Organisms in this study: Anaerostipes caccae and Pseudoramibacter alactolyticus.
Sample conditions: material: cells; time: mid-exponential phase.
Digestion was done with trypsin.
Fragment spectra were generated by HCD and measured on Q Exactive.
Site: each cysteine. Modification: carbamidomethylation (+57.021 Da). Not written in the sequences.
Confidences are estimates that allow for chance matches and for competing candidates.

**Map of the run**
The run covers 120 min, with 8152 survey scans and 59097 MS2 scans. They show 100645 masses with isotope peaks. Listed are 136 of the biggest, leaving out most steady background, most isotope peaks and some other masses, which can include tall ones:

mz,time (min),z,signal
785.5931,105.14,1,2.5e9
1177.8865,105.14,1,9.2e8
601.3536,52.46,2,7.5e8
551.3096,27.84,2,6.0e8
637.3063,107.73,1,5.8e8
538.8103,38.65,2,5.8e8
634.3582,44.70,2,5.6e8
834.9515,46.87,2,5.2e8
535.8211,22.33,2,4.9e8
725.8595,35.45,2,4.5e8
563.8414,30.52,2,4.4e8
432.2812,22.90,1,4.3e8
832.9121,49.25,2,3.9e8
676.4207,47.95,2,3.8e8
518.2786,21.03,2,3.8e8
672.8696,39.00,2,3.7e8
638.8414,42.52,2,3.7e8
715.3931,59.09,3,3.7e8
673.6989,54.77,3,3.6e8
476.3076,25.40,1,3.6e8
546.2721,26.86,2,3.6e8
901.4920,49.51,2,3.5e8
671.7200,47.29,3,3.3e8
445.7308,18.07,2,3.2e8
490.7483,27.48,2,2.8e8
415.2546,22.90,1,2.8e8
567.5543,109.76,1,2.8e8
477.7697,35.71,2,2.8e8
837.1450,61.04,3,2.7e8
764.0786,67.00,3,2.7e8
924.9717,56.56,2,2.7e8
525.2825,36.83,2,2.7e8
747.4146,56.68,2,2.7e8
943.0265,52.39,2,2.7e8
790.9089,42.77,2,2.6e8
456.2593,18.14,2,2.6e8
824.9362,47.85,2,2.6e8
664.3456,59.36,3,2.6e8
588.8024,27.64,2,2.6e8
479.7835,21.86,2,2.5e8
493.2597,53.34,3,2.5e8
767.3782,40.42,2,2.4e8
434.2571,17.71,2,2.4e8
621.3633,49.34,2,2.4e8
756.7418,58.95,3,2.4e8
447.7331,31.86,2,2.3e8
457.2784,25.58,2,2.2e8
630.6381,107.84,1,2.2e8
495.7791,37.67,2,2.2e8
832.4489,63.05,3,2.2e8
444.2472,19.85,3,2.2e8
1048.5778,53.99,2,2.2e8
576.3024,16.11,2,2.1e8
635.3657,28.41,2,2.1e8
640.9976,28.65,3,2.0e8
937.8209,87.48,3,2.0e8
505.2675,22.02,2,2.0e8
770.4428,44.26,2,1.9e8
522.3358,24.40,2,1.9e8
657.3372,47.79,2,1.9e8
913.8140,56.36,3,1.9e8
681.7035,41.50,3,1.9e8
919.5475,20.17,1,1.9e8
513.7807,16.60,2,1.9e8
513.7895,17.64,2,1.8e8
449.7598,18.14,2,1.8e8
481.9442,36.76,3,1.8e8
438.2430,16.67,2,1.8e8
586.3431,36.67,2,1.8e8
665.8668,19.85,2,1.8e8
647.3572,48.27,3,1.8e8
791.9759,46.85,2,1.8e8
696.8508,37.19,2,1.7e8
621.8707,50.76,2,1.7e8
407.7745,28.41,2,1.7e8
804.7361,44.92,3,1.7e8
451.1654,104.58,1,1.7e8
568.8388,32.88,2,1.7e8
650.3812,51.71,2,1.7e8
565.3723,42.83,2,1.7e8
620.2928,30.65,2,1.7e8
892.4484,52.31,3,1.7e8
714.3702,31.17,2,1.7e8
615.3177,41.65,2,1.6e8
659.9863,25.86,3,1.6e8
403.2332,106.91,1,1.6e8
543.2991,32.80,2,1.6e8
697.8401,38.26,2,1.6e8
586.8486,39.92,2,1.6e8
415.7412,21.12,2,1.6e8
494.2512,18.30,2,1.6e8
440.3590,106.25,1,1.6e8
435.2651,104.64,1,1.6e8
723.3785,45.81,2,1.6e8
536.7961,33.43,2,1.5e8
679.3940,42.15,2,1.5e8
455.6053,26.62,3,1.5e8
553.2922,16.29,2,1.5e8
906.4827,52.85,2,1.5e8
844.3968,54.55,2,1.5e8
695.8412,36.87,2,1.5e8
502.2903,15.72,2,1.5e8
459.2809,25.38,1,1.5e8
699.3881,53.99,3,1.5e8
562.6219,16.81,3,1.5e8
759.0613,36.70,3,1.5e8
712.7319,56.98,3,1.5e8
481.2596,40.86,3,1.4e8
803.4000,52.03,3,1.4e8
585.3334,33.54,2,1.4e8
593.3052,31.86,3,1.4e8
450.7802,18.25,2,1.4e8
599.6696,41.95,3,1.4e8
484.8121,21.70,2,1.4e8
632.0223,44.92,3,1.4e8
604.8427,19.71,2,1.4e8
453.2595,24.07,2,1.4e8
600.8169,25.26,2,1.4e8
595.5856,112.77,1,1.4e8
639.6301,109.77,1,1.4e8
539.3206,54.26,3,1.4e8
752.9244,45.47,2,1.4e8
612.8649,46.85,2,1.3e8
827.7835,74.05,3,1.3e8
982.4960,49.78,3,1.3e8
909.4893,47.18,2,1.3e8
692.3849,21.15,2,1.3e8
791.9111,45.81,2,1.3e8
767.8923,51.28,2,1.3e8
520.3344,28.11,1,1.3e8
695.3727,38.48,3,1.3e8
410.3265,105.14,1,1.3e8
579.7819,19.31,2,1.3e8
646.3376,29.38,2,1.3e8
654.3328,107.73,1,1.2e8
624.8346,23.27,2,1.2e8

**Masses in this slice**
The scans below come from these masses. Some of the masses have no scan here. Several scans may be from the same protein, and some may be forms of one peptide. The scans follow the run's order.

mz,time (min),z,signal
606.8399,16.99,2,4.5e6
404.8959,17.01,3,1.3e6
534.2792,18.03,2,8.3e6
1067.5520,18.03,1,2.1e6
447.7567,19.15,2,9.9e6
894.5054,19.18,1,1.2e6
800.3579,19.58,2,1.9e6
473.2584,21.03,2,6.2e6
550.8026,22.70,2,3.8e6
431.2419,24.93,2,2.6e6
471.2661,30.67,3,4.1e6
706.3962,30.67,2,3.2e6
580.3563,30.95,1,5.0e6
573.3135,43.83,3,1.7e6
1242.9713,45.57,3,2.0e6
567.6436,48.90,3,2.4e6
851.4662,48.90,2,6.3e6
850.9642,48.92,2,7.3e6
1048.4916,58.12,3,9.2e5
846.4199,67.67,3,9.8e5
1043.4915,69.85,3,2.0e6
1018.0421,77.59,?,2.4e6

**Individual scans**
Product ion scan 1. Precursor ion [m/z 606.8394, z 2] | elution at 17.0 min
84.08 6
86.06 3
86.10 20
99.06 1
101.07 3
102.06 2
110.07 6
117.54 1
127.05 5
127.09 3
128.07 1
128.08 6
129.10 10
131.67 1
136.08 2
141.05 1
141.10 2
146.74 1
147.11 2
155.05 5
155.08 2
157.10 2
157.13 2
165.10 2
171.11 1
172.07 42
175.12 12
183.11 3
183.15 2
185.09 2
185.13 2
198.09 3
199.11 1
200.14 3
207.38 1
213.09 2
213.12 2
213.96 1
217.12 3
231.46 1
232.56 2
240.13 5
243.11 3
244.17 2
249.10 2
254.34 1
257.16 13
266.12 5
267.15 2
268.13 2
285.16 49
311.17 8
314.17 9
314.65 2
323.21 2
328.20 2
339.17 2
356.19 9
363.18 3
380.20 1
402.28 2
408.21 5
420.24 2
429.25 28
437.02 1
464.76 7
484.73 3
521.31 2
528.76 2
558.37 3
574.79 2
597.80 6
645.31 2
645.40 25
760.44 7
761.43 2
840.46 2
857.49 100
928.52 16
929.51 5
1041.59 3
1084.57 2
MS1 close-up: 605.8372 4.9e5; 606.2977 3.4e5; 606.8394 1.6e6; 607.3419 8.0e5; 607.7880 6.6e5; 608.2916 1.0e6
Best hit: GNLAPDSGVVKR
Conf.: 99%
Protein: Dihydroxy-acid dehydratase (ilvD, B0MCE3, Anaerostipes caccae)
Identified fragments:
84.08: immonium K-NH3
86.10: immonium L/I
129.10: GV-CO internal
155.05: b2-NH3
157.10: GV internal
157.13: LA-CO internal
172.07: b2
175.12: y1
185.09: PD-CO internal
185.13: LA internal
213.09: PD internal
257.16: a3
267.15: b3-H2O
268.13: b3-NH3
285.16: b3
323.21: y6 2+
328.20: a4
339.17: b4-NH3
356.19: b4
402.28: y3
420.24: y8-H2O 2+
429.25: y8 2+
464.76: y9 2+
521.31: y10 2+
558.37: y5
645.40: y6
760.44: y7
840.46: y8-NH3
857.49: y8
928.52: y9

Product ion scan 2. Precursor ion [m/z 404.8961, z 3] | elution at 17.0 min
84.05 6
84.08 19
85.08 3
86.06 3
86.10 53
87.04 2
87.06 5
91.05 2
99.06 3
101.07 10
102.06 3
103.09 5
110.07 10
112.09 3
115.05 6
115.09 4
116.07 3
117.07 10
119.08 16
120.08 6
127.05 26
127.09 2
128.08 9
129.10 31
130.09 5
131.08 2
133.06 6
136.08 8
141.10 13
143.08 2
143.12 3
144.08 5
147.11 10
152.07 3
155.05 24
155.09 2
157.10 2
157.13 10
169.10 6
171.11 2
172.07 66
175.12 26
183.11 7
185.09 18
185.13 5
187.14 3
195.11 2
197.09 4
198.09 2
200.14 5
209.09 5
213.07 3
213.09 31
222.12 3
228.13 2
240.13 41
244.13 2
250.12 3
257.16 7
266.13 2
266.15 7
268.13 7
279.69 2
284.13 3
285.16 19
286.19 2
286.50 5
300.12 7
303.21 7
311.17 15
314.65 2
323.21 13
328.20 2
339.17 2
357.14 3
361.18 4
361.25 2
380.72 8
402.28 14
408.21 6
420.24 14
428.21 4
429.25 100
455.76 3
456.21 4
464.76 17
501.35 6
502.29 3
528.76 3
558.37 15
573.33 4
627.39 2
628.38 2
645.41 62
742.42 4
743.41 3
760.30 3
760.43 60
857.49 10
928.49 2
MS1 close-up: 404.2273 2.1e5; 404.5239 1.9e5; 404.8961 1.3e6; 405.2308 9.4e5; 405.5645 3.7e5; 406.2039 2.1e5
Same neutral mass as scan 1, in a different charge state and at about the same time. Shared peaks include scan 1's y3, y5, y6, y6 2+, y7, y8, y8 2+ and y9 2+.
Best hit: GNLAPDSGVVKR
Conf.: 99%
Protein: Dihydroxy-acid dehydratase (ilvD, B0MCE3, Anaerostipes caccae)
Identified fragments:
84.08: immonium K-NH3
86.10: immonium L/I
87.06: immonium N
112.09: immonium R-NH3
129.10: GV-CO internal
141.10: AP-CO internal
144.08: a2
155.05: b2-NH3
157.10: GV internal
157.13: LA-CO internal
169.10: AP internal
172.07: b2
175.12: y1
185.09: PD-CO internal
185.13: LA internal
200.14: NL-CO internal
213.09: PD internal
228.13: NL internal
244.13: SGV internal
257.16: a3
268.13: b3-NH3
279.69: y5 2+
284.13: APD internal
285.16: b3
286.19: y2-NH3
300.12: PDS internal
303.21: y2
323.21: y6 2+
339.17: b4-NH3
357.14: PDSG internal
380.72: y7 2+
402.28: y3
420.24: y8-H2O 2+
429.25: y8 2+
455.76: y9-H2O 2+
456.21: PDSGV internal
464.76: y9 2+
501.35: y4
558.37: y5
627.39: y6-H2O
628.38: y6-NH3
645.41: y6
742.42: y7-H2O
743.41: y7-NH3
760.43: y7
857.49: y8

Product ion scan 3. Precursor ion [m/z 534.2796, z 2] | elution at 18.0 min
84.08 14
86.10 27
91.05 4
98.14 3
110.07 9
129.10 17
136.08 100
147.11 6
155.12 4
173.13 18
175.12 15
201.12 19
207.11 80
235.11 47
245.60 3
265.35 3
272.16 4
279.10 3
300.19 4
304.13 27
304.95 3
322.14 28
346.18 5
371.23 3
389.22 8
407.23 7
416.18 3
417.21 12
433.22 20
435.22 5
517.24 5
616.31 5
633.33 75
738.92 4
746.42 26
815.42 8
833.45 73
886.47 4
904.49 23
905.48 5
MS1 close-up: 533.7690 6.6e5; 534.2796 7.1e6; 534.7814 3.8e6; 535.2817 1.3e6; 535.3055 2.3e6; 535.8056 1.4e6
Best hit: YASLVTSGNR
Conf.: 99%
Protein: Dihydroxy-acid dehydratase (ilvD, B0MCE3, Anaerostipes caccae)
Identified fragments:
86.10: immonium L/I
136.08: immonium Y
173.13: SL-CO internal
175.12: y1
201.12: SL internal
207.11: a2
235.11: b2
272.16: ASL internal
300.19: SLV internal
304.13: b3-H2O
322.14: b3
346.18: y3
371.23: ASLV internal
407.23: a4
417.21: b4-H2O
433.22: y4
435.22: b4
517.24: y5-NH3
616.31: y6-NH3
633.33: y6
746.42: y7
833.45: y8
886.47: y9-H2O
904.49: y9

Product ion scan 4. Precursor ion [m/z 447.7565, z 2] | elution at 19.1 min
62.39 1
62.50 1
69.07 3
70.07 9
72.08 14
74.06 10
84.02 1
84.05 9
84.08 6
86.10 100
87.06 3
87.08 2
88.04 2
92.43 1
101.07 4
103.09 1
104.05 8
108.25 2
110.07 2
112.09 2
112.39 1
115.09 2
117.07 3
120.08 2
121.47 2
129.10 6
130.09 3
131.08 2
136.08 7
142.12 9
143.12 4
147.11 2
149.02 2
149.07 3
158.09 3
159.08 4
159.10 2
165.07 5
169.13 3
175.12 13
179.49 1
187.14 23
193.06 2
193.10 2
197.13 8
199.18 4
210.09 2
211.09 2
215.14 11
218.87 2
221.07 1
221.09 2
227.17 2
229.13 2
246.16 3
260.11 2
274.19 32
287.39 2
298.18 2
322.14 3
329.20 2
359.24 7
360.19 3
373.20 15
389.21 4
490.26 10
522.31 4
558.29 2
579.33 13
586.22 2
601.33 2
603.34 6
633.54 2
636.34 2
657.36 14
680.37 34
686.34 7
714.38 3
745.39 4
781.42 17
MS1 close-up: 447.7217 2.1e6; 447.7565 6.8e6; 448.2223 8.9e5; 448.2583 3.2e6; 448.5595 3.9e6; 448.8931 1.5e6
Best hit: ITTGYLAR
Conf.: 99%
Protein: Dihydroxy-acid dehydratase (ilvD, B0MCE3, Anaerostipes caccae)
Identified fragments:
74.06: immonium T
86.10: immonium L/I
112.09: immonium R-NH3
131.08: TG-CO internal
136.08: immonium Y
158.09: y1-NH3
159.08: TG internal
175.12: y1
187.14: a2
193.10: GY-CO internal
197.13: b2-H2O
215.14: b2
221.09: GY internal
229.13: y2-NH3
246.16: y2
298.18: b3-H2O
322.14: TGY internal
359.24: y3
373.20: b4
522.31: y4
579.33: y5
680.37: y6
781.42: y7

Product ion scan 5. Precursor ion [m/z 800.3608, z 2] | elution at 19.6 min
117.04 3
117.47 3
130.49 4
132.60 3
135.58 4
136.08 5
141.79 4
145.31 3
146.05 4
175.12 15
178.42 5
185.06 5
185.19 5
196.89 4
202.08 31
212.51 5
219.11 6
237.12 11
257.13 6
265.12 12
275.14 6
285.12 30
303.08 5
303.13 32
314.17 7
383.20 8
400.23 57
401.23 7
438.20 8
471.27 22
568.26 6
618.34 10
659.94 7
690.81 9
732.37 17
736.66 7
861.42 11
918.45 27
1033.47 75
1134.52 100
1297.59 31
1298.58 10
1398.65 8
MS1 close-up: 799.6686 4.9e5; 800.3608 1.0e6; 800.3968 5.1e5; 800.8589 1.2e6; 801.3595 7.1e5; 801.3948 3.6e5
Best hit: SNTYTN[Deamidated]GENFAPQR
Conf.: 99%
Protein: Dihydroxy-acid dehydratase (ilvD, B0MCE3, Anaerostipes caccae)
Identified fragments:
136.08: immonium Y
175.12: y1
185.06: b2-NH3
202.08: b2
219.11: FA internal
237.12: TY-CO internal
265.12: TY internal
275.14: a3
285.12: b3-H2O
303.13: b3
383.20: y3-NH3
400.23: y3
471.27: y4
618.34: y5
690.81: y12-H2O 2+
732.37: y6
861.42: y7
918.45: y8
1033.47: y9
1134.52: y10
1297.59: y11
1398.65: y12

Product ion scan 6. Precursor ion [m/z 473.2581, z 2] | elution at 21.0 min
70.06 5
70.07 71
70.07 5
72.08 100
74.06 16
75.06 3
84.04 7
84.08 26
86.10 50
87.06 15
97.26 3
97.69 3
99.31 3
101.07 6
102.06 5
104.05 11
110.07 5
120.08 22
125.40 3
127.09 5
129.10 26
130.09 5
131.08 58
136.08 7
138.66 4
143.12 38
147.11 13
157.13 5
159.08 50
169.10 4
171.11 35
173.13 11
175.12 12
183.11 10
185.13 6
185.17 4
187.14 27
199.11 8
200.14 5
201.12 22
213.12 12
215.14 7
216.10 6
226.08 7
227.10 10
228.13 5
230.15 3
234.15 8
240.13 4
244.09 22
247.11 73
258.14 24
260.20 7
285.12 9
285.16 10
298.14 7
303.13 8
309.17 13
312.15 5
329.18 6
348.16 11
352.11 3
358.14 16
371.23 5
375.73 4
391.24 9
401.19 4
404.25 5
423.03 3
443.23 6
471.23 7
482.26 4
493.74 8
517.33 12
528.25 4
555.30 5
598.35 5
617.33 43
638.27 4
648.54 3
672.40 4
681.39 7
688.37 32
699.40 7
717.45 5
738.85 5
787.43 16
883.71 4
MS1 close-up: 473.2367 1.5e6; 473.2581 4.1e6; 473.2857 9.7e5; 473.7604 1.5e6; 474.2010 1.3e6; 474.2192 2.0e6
Best hit: SAVAPEMLK
Conf.: 99%
Protein: Dihydroxy-acid dehydratase (ilvD, B0MCE3, Anaerostipes caccae)
Identified fragments:
70.07: immonium P
72.08: immonium V
84.04: immonium E-H2O
84.08: immonium K-NH3
86.10: immonium L/I
102.06: immonium E
104.05: immonium M
129.10: y1-H2O
130.09: y1-NH3
131.08: a2
143.12: AV-CO internal
147.11: y1
159.08: b2
169.10: AP internal
171.11: AV internal
199.11: PE-CO internal
227.10: PE internal
230.15: a3
240.13: b3-H2O
258.14: b3
260.20: y2
298.14: APE internal
309.17: y5 2+
329.18: b4
358.14: PEM internal
391.24: y3
471.23: PEML internal
617.33: y5
688.37: y6
787.43: y7

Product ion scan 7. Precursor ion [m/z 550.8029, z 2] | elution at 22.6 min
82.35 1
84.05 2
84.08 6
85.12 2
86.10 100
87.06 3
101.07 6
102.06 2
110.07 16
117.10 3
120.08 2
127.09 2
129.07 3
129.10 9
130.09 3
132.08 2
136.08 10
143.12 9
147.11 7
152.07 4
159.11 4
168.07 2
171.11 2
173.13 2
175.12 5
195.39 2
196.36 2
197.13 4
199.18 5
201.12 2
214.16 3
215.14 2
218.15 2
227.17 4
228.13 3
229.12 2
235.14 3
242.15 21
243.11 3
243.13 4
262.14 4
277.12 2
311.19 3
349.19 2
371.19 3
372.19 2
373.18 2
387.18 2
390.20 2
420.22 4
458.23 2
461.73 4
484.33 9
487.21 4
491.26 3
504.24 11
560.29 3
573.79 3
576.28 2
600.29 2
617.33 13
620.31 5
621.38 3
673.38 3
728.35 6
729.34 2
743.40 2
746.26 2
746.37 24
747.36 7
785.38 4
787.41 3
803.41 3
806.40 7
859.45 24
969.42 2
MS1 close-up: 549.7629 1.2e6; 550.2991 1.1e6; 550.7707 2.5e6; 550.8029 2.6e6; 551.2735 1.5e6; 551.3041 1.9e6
Best hit: GAILEINQDK
Conf.: 99%
Protein: Dihydroxy-acid dehydratase (ilvD, B0MCE3, Anaerostipes caccae)
Identified fragments:
84.05: immonium E-H2O
84.08: immonium K-NH3
86.10: immonium L/I
87.06: immonium N
101.07: a2
102.06: immonium E
129.07: b2
129.10: y1-H2O
130.09: y1-NH3
147.11: y1
199.18: IL-CO internal
214.16: a3
215.14: LE-CO internal
227.17: IL internal
228.13: IN internal
242.15: b3
243.11: NQ internal
243.13: LE internal
262.14: y2
372.19: y3-H2O
373.18: y3-NH3
390.20: y3
487.21: y4-NH3
504.24: y4
617.33: y5
728.35: y6-H2O
729.34: y6-NH3
746.37: y6
859.45: y7

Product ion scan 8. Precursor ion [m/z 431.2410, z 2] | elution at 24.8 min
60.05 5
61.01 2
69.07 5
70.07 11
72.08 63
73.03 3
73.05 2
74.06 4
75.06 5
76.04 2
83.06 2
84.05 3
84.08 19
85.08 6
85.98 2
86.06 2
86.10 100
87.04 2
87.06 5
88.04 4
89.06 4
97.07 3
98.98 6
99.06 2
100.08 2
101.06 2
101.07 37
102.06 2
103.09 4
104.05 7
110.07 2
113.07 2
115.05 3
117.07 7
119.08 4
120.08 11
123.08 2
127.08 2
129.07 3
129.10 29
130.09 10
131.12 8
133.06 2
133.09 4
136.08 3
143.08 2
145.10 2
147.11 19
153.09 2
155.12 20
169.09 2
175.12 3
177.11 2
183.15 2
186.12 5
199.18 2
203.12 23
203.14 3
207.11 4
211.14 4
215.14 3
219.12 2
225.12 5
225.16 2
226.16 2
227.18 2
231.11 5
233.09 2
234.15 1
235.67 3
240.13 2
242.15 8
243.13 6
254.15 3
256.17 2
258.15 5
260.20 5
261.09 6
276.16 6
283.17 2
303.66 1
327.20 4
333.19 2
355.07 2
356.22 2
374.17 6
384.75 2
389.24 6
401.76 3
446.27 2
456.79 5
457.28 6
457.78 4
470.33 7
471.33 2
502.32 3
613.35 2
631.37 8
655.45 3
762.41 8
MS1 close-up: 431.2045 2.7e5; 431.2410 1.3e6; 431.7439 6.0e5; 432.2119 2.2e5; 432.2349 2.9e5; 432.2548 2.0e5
Best hit: VMELLEK
Conf.: 99%
Protein: Dihydroxy-acid dehydratase (ilvD, B0MCE3, Anaerostipes caccae)
Identified fragments:
72.08: immonium V
84.05: immonium E-H2O
84.08: immonium K-NH3
86.10: immonium L/I
102.06: immonium E
104.05: immonium M
129.10: y1-H2O
130.09: y1-NH3
147.11: y1
199.18: LL-CO internal
203.12: a2
215.14: EL-CO internal
225.12: EL-H2O internal
227.18: LL internal
231.11: b2
233.09: ME-CO internal
243.13: EL internal
258.15: y2-H2O
261.09: ME internal
276.16: y2
356.22: ELL internal
374.17: MEL internal
389.24: y3
502.32: y4
631.37: y5
762.41: y6

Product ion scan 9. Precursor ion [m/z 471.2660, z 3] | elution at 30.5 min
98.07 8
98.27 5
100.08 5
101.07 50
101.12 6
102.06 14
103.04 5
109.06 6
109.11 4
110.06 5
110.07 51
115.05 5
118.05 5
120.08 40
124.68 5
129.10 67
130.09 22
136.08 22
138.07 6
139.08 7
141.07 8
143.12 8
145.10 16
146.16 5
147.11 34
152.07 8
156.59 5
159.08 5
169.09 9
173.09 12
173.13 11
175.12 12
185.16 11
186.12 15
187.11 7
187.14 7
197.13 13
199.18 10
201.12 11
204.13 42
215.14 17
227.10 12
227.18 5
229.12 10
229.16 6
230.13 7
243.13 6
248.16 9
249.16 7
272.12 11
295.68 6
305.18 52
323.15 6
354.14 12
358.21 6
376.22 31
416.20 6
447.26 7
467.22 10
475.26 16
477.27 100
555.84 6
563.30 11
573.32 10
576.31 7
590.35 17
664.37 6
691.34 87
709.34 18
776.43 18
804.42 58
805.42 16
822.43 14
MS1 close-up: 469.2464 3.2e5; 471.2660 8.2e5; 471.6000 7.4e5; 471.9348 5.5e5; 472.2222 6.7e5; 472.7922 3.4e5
Best hit: ELLHTDLITATGK
Conf.: 99%
Protein: Dihydroxy-acid dehydratase (ilvD, B0MCE3, Anaerostipes caccae)
Identified fragments:
102.06: a1
110.07: immonium H
129.10: y1-H2O
130.09: y1-NH3
141.07: TG-H2O internal
145.10: TA-CO internal
147.11: y1
159.08: TG internal
173.09: TA internal
186.12: y2-H2O
187.11: y2-NH3
199.18: LL-CO internal
201.12: DL-CO internal
204.13: y2
215.14: a2
227.18: LL internal
229.12: DL internal
230.13: y5-H2O 2+
243.13: b2
295.68: y6 2+
305.18: y3
354.14: HTD internal
358.21: y4-H2O
376.22: y4
467.22: LHTD internal
475.26: b4-H2O
477.27: y5
573.32: y6-NH3
576.31: b5-H2O
590.35: y6
691.34: b6-H2O
709.34: b6
804.42: b7-H2O
822.43: b7

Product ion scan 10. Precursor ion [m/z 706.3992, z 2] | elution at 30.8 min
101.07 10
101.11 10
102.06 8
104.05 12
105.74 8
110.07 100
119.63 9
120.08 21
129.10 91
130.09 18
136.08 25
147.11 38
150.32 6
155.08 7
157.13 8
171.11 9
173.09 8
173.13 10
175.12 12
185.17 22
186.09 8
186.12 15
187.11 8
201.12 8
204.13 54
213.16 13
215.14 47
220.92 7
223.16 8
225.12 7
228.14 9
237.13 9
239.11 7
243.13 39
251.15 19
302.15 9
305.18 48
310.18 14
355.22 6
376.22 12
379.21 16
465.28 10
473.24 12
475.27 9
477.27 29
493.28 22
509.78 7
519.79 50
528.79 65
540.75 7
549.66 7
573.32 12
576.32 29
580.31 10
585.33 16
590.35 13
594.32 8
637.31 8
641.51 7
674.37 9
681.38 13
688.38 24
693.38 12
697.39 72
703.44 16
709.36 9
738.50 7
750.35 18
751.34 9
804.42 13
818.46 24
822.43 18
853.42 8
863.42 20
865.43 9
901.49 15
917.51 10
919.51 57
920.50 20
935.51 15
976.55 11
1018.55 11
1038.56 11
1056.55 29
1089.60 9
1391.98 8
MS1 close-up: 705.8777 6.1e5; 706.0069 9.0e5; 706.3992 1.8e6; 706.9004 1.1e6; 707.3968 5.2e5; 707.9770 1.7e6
Same neutral mass as scan 9, at another charge and at about the same time. Shared peaks include scan 9's b6, b7, y1, y2, y3, y4, y5 and y6.
Best hit: ELLHTDLITATGK
Conf.: 90%
Protein: Dihydroxy-acid dehydratase (ilvD, B0MCE3, Anaerostipes caccae)
Identified fragments:
101.11: immonium K
102.06: a1
110.07: immonium H
129.10: y1-H2O
130.09: y1-NH3
147.11: y1
155.08: TA-H2O internal
173.09: TA internal
186.12: y2-H2O
187.11: y2-NH3
204.13: y2
215.14: a2
223.16: LH-CO internal
225.12: b2-H2O
239.11: HT internal
243.13: b2
251.15: LH internal
305.18: y3
376.22: y4
465.28: a4
475.27: b4-H2O
477.27: y5
493.28: b4
509.78: b9-H2O 2+
519.79: y10-H2O 2+
528.79: y10 2+
573.32: y6-NH3
576.32: b5-H2O
585.33: y11 2+
590.35: y6
594.32: b5
697.39: precursor-H2O 2+
703.44: y7
709.36: b6
804.42: b7-H2O
818.46: y8
822.43: b7
901.49: y9-H2O
917.51: b8-H2O
919.51: y9
935.51: b8
1018.55: b9-H2O
1038.56: y10-H2O
1056.55: y10
1089.60: b10-H2O
Further peaks fit a co-eluting peptide: LQHVTNNADAGMINYYYK, 3+, precursor 705.67. Ions: y2 310.18, b3 379.21, y3 473.24, y5 750.35, y6 863.42

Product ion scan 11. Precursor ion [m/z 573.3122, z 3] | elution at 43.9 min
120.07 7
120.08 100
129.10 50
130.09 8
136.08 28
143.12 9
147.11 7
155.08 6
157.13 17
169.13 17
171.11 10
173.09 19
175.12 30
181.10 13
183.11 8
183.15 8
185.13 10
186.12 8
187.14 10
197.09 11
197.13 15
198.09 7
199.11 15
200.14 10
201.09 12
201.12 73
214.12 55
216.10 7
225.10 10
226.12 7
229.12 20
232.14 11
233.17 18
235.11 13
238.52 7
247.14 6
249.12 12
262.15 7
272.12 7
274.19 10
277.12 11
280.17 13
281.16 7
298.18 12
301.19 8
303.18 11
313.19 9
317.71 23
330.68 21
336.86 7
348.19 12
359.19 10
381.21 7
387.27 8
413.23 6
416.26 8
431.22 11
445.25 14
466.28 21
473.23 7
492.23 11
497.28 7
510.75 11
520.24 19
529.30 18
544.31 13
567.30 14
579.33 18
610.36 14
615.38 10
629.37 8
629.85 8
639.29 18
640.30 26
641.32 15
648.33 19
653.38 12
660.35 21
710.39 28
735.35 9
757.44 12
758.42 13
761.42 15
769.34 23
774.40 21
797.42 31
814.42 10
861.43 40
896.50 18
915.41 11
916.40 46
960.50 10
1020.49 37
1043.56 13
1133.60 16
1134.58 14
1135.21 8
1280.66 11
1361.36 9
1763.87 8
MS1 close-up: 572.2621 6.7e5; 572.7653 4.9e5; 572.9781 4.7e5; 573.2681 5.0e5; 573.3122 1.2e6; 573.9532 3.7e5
Best hit: VNVPTVFVSGGPM[Oxidation]LAGR picked at isotope +1
Conf.: 95%
Protein: Dihydroxy-acid dehydratase (ilvD, B0MCE3, Anaerostipes caccae)
Identified fragments:
120.08: immonium F
175.12: y1
186.12: a2
197.09: b2-NH3
214.12: b2
232.14: y2
280.17: VPT-H2O internal
298.18: VPT internal
303.18: y3
313.19: b3
330.68: y6 2+
348.19: TVF internal
359.19: y7 2+
416.26: y4
431.22: y9 2+
445.25: PTVF internal
544.31: PTVFV internal
567.30: precursor-NH3 3+
610.36: b6
653.38: y7-CH4SO
660.35: y6
710.39: y8-CH4SO
757.44: b7
774.40: y8
797.42: y9-CH4SO
861.43: y9
896.50: y10-CH4SO
960.50: y10
1043.56: y11-CH4SO

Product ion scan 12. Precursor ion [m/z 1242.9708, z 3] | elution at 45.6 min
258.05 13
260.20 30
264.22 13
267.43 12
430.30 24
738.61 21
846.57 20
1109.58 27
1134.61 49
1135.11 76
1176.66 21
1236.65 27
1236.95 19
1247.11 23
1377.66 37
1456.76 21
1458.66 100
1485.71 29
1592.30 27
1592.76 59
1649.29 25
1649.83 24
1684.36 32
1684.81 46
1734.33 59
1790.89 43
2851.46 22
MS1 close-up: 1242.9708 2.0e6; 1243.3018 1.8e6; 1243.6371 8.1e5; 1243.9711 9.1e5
Best hit: TVAENIEGCVNRDPEVIRPVEN[Deamidated]PYSETGGIAVLK
Conf.: 40%
Competing matches: TVAEN[Deamidated]IEGCVNRDPEVIRPVENPYSETGGIAVLK (prob. 10%)
Protein: Dihydroxy-acid dehydratase (ilvD, B0MCE3, Anaerostipes caccae), if the peptide is right
Identified fragments, assuming the first:
260.20: y2
430.30: y4
1135.11: y21 2+
1236.95: precursor-H2O 3+
1247.11: b22 2+
1458.66: b13
1592.76: b29 2+
1649.29: b30 2+
1684.81: b31 2+
1734.33: b32 2+
1790.89: b33 2+

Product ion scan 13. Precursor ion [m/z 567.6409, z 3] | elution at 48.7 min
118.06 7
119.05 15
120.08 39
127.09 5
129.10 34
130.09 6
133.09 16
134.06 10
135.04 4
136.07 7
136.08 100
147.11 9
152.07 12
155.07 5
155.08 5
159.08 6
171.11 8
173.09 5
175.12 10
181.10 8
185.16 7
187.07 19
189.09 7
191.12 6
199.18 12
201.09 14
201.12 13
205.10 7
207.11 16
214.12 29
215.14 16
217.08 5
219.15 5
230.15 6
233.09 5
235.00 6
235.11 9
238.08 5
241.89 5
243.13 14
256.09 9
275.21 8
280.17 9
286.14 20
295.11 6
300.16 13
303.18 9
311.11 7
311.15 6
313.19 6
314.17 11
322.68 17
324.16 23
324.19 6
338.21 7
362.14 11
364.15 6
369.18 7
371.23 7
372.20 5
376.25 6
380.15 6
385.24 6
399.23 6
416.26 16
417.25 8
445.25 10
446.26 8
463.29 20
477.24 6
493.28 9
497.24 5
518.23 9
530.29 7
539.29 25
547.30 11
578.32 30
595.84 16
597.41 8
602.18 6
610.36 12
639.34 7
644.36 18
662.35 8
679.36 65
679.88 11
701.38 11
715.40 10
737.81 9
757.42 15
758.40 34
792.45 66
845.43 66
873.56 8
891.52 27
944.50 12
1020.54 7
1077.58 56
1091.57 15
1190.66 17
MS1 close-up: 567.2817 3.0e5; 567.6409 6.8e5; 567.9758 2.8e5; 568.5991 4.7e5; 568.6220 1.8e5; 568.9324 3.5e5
Best hit: VNVPTVFVSGGPMLAGR
Conf.: 90%
Protein: Dihydroxy-acid dehydratase (ilvD, B0MCE3, Anaerostipes caccae)
Identified fragments:
120.08: immonium F
175.12: y1
214.12: b2
303.18: y3
313.19: b3
314.17: y6-NH3 2+
322.68: y6 2+
416.26: y4
445.25: PTVF internal
493.28: b5-H2O
547.30: y5
610.36: b6
644.36: y6
701.38: y7
757.42: b7
758.40: y8
845.43: y9
944.50: y10
1091.57: y11

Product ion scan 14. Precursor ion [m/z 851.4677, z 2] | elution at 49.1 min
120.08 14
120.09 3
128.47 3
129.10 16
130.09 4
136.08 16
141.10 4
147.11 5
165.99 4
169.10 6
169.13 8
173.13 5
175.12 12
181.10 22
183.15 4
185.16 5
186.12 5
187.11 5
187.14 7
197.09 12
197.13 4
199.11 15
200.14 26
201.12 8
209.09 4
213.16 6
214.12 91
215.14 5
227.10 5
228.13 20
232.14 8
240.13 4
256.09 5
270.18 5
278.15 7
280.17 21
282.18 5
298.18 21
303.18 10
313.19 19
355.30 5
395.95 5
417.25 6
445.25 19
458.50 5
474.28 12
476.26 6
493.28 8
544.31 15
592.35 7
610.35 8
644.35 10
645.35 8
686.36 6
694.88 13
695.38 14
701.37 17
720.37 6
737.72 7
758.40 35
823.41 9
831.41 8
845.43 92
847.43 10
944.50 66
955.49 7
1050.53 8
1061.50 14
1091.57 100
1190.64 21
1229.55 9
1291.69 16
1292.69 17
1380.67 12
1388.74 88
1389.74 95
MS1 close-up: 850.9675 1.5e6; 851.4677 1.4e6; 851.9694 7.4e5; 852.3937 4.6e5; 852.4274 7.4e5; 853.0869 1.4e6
Best hit: VNVPTVFVSGGPMLAGR picked at isotope +1
Conf.: 99%
Protein: Dihydroxy-acid dehydratase (ilvD, B0MCE3, Anaerostipes caccae)
Identified fragments:
120.08: immonium F
169.10: VS-H2O internal
169.13: VP-CO internal
173.13: TV-CO internal
175.12: y1
181.10: PT-H2O internal
186.12: a2
187.11: VS internal
197.09: b2-NH3
197.13: VP internal
199.11: PT internal
201.12: TV internal
214.12: b2
232.14: y2
280.17: VPT-H2O internal
298.18: VPT internal
303.18: y3
313.19: b3
445.25: PTVF internal
493.28: b5-H2O
544.31: PTVFV internal
592.35: b6-H2O
610.35: b6
644.35: y6
686.36: y14-NH3 2+
694.88: y14 2+
695.38: y14 2+ isotope
701.37: y7
758.40: y8
845.43: y9
944.50: y10
1091.57: y11
1190.64: y12
1291.69: y13
1292.69: y13 isotope
1388.74: y14
1389.74: y14 isotope

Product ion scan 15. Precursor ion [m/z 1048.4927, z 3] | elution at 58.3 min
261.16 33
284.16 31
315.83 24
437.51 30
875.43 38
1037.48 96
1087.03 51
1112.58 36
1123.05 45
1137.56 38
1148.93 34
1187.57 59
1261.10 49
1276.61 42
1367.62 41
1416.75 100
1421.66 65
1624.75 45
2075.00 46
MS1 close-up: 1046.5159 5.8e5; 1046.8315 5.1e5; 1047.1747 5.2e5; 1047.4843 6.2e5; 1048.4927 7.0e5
Best hit: TSLSSM[Oxidation]FEAVGSYAAGSISKEELDEFENK picked at isotope +1
Conf.: 60%
Protein: Dihydroxy-acid dehydratase (ilvD, B0MCE3, Anaerostipes caccae), if the peptide is right
Identified fragments:
261.16: y2
284.16: b3-H2O
875.43: y16-NH3 2+
1037.48: y19 2+
1087.03: y20 2+
1367.62: y11
1624.75: y14

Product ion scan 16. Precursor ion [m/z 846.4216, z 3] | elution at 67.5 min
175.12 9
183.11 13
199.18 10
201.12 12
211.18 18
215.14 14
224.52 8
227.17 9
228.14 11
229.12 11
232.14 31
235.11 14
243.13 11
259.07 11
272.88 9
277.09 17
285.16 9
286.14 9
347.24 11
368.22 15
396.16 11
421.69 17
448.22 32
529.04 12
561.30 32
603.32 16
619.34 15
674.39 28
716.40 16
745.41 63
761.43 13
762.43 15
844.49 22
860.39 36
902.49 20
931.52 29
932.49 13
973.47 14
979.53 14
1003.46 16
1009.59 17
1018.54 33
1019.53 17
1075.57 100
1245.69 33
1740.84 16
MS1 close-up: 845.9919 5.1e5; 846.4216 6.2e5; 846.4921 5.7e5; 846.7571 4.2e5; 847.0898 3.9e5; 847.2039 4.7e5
Best hit: EM[Oxidation]LNPTSAIMGMGLGSSVALITDGR
Conf.: 99%
Protein: Dihydroxy-acid dehydratase (ilvD, B0MCE3, Anaerostipes caccae)
Identified fragments:
175.12: y1
199.18: LI-CO internal
215.14: IT internal
227.17: LI internal
228.14: LN internal
232.14: y2
259.07: b2-H2O
277.09: b2
286.14: PTS internal
448.22: y4
561.30: y5
674.39: y6
745.41: y7
844.49: y8
860.39: b8
931.52: y9
973.47: b9
1018.54: y10
1075.57: y11
1245.69: y13

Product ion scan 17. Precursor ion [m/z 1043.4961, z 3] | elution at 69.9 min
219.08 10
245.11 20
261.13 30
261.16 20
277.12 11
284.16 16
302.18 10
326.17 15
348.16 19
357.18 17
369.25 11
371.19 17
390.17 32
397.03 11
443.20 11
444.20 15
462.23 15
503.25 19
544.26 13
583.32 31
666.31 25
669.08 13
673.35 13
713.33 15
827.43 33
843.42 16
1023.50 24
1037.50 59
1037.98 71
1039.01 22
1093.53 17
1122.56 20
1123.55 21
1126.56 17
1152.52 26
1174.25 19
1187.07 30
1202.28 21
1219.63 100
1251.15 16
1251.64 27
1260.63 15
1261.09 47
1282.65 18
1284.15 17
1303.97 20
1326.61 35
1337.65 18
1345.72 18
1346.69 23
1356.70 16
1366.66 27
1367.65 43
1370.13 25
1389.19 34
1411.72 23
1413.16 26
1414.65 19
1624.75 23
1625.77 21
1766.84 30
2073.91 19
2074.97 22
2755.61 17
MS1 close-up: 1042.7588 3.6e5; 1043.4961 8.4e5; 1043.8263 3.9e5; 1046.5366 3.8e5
Best hit: TSLSSMFEAVGSYAAGSISKEELDEFENK picked at isotope +2
Conf.: 90%
Protein: Dihydroxy-acid dehydratase (ilvD, B0MCE3, Anaerostipes caccae)
Identified fragments:
261.16: y2
284.16: b3-H2O
348.16: FEA internal
357.18: EAVG internal
371.19: b4-H2O
666.31: y5
1037.50: y19 2+
1122.56: y21 2+
1152.52: y9
1187.07: y22 2+
1367.65: y11
1413.16: y26 2+
1624.75: y14
1766.84: y16

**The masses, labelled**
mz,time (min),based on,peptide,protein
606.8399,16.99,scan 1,GNLAPDSGVVKR,ilvD
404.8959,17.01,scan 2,GNLAPDSGVVKR,ilvD
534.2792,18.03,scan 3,YASLVTSGNR,ilvD
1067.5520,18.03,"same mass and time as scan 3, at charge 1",YASLVTSGNR,ilvD
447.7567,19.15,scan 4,ITTGYLAR,ilvD
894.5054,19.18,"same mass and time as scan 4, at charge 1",ITTGYLAR,ilvD
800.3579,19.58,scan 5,SNTYTN[Deamidated]GENFAPQR,ilvD
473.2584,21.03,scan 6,SAVAPEMLK,ilvD
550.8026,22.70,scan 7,GAILEINQDK,ilvD
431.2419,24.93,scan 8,VMELLEK,ilvD
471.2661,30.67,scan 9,ELLHTDLITATGK,ilvD
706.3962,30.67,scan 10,ELLHTDLITATGK,ilvD
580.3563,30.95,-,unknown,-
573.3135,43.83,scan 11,VNVPTVFVSGGPM[Oxidation]LAGR picked at isotope +1,ilvD
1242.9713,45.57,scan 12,TVAENIEGCVNRDPEVIRPVEN[Deamidated]PYSETGGIAVLK (only a guess),"ilvD, if the peptide is right"
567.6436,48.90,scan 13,VNVPTVFVSGGPMLAGR,ilvD
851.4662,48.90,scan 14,VNVPTVFVSGGPMLAGR picked at isotope +1,ilvD
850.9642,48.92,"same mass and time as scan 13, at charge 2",VNVPTVFVSGGPMLAGR,ilvD
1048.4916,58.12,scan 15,TSLSSM[Oxidation]FEAVGSYAAGSISKEELDEFENK picked at isotope +1 (uncertain),"ilvD, if the peptide is right"
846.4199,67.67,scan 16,EM[Oxidation]LNPTSAIMGMGLGSSVALITDGR,ilvD
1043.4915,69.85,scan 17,TSLSSMFEAVGSYAAGSISKEELDEFENK picked at isotope +2,ilvD
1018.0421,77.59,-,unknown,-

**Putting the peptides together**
- Scans 1, 2, 3, 4, 5, 6, 7, 8, 9, 10, 11, 13, 14, 16 and 17: 11 peptides of Dihydroxy-acid dehydratase (ilvD, B0MCE3, Anaerostipes caccae). These scans cover residues 2-15, 132-148, 154-182, 234-240, 330-342, 377-397, 441-465 and 529-556 of its 556 residues. Scans 12 and 15 may belong here too.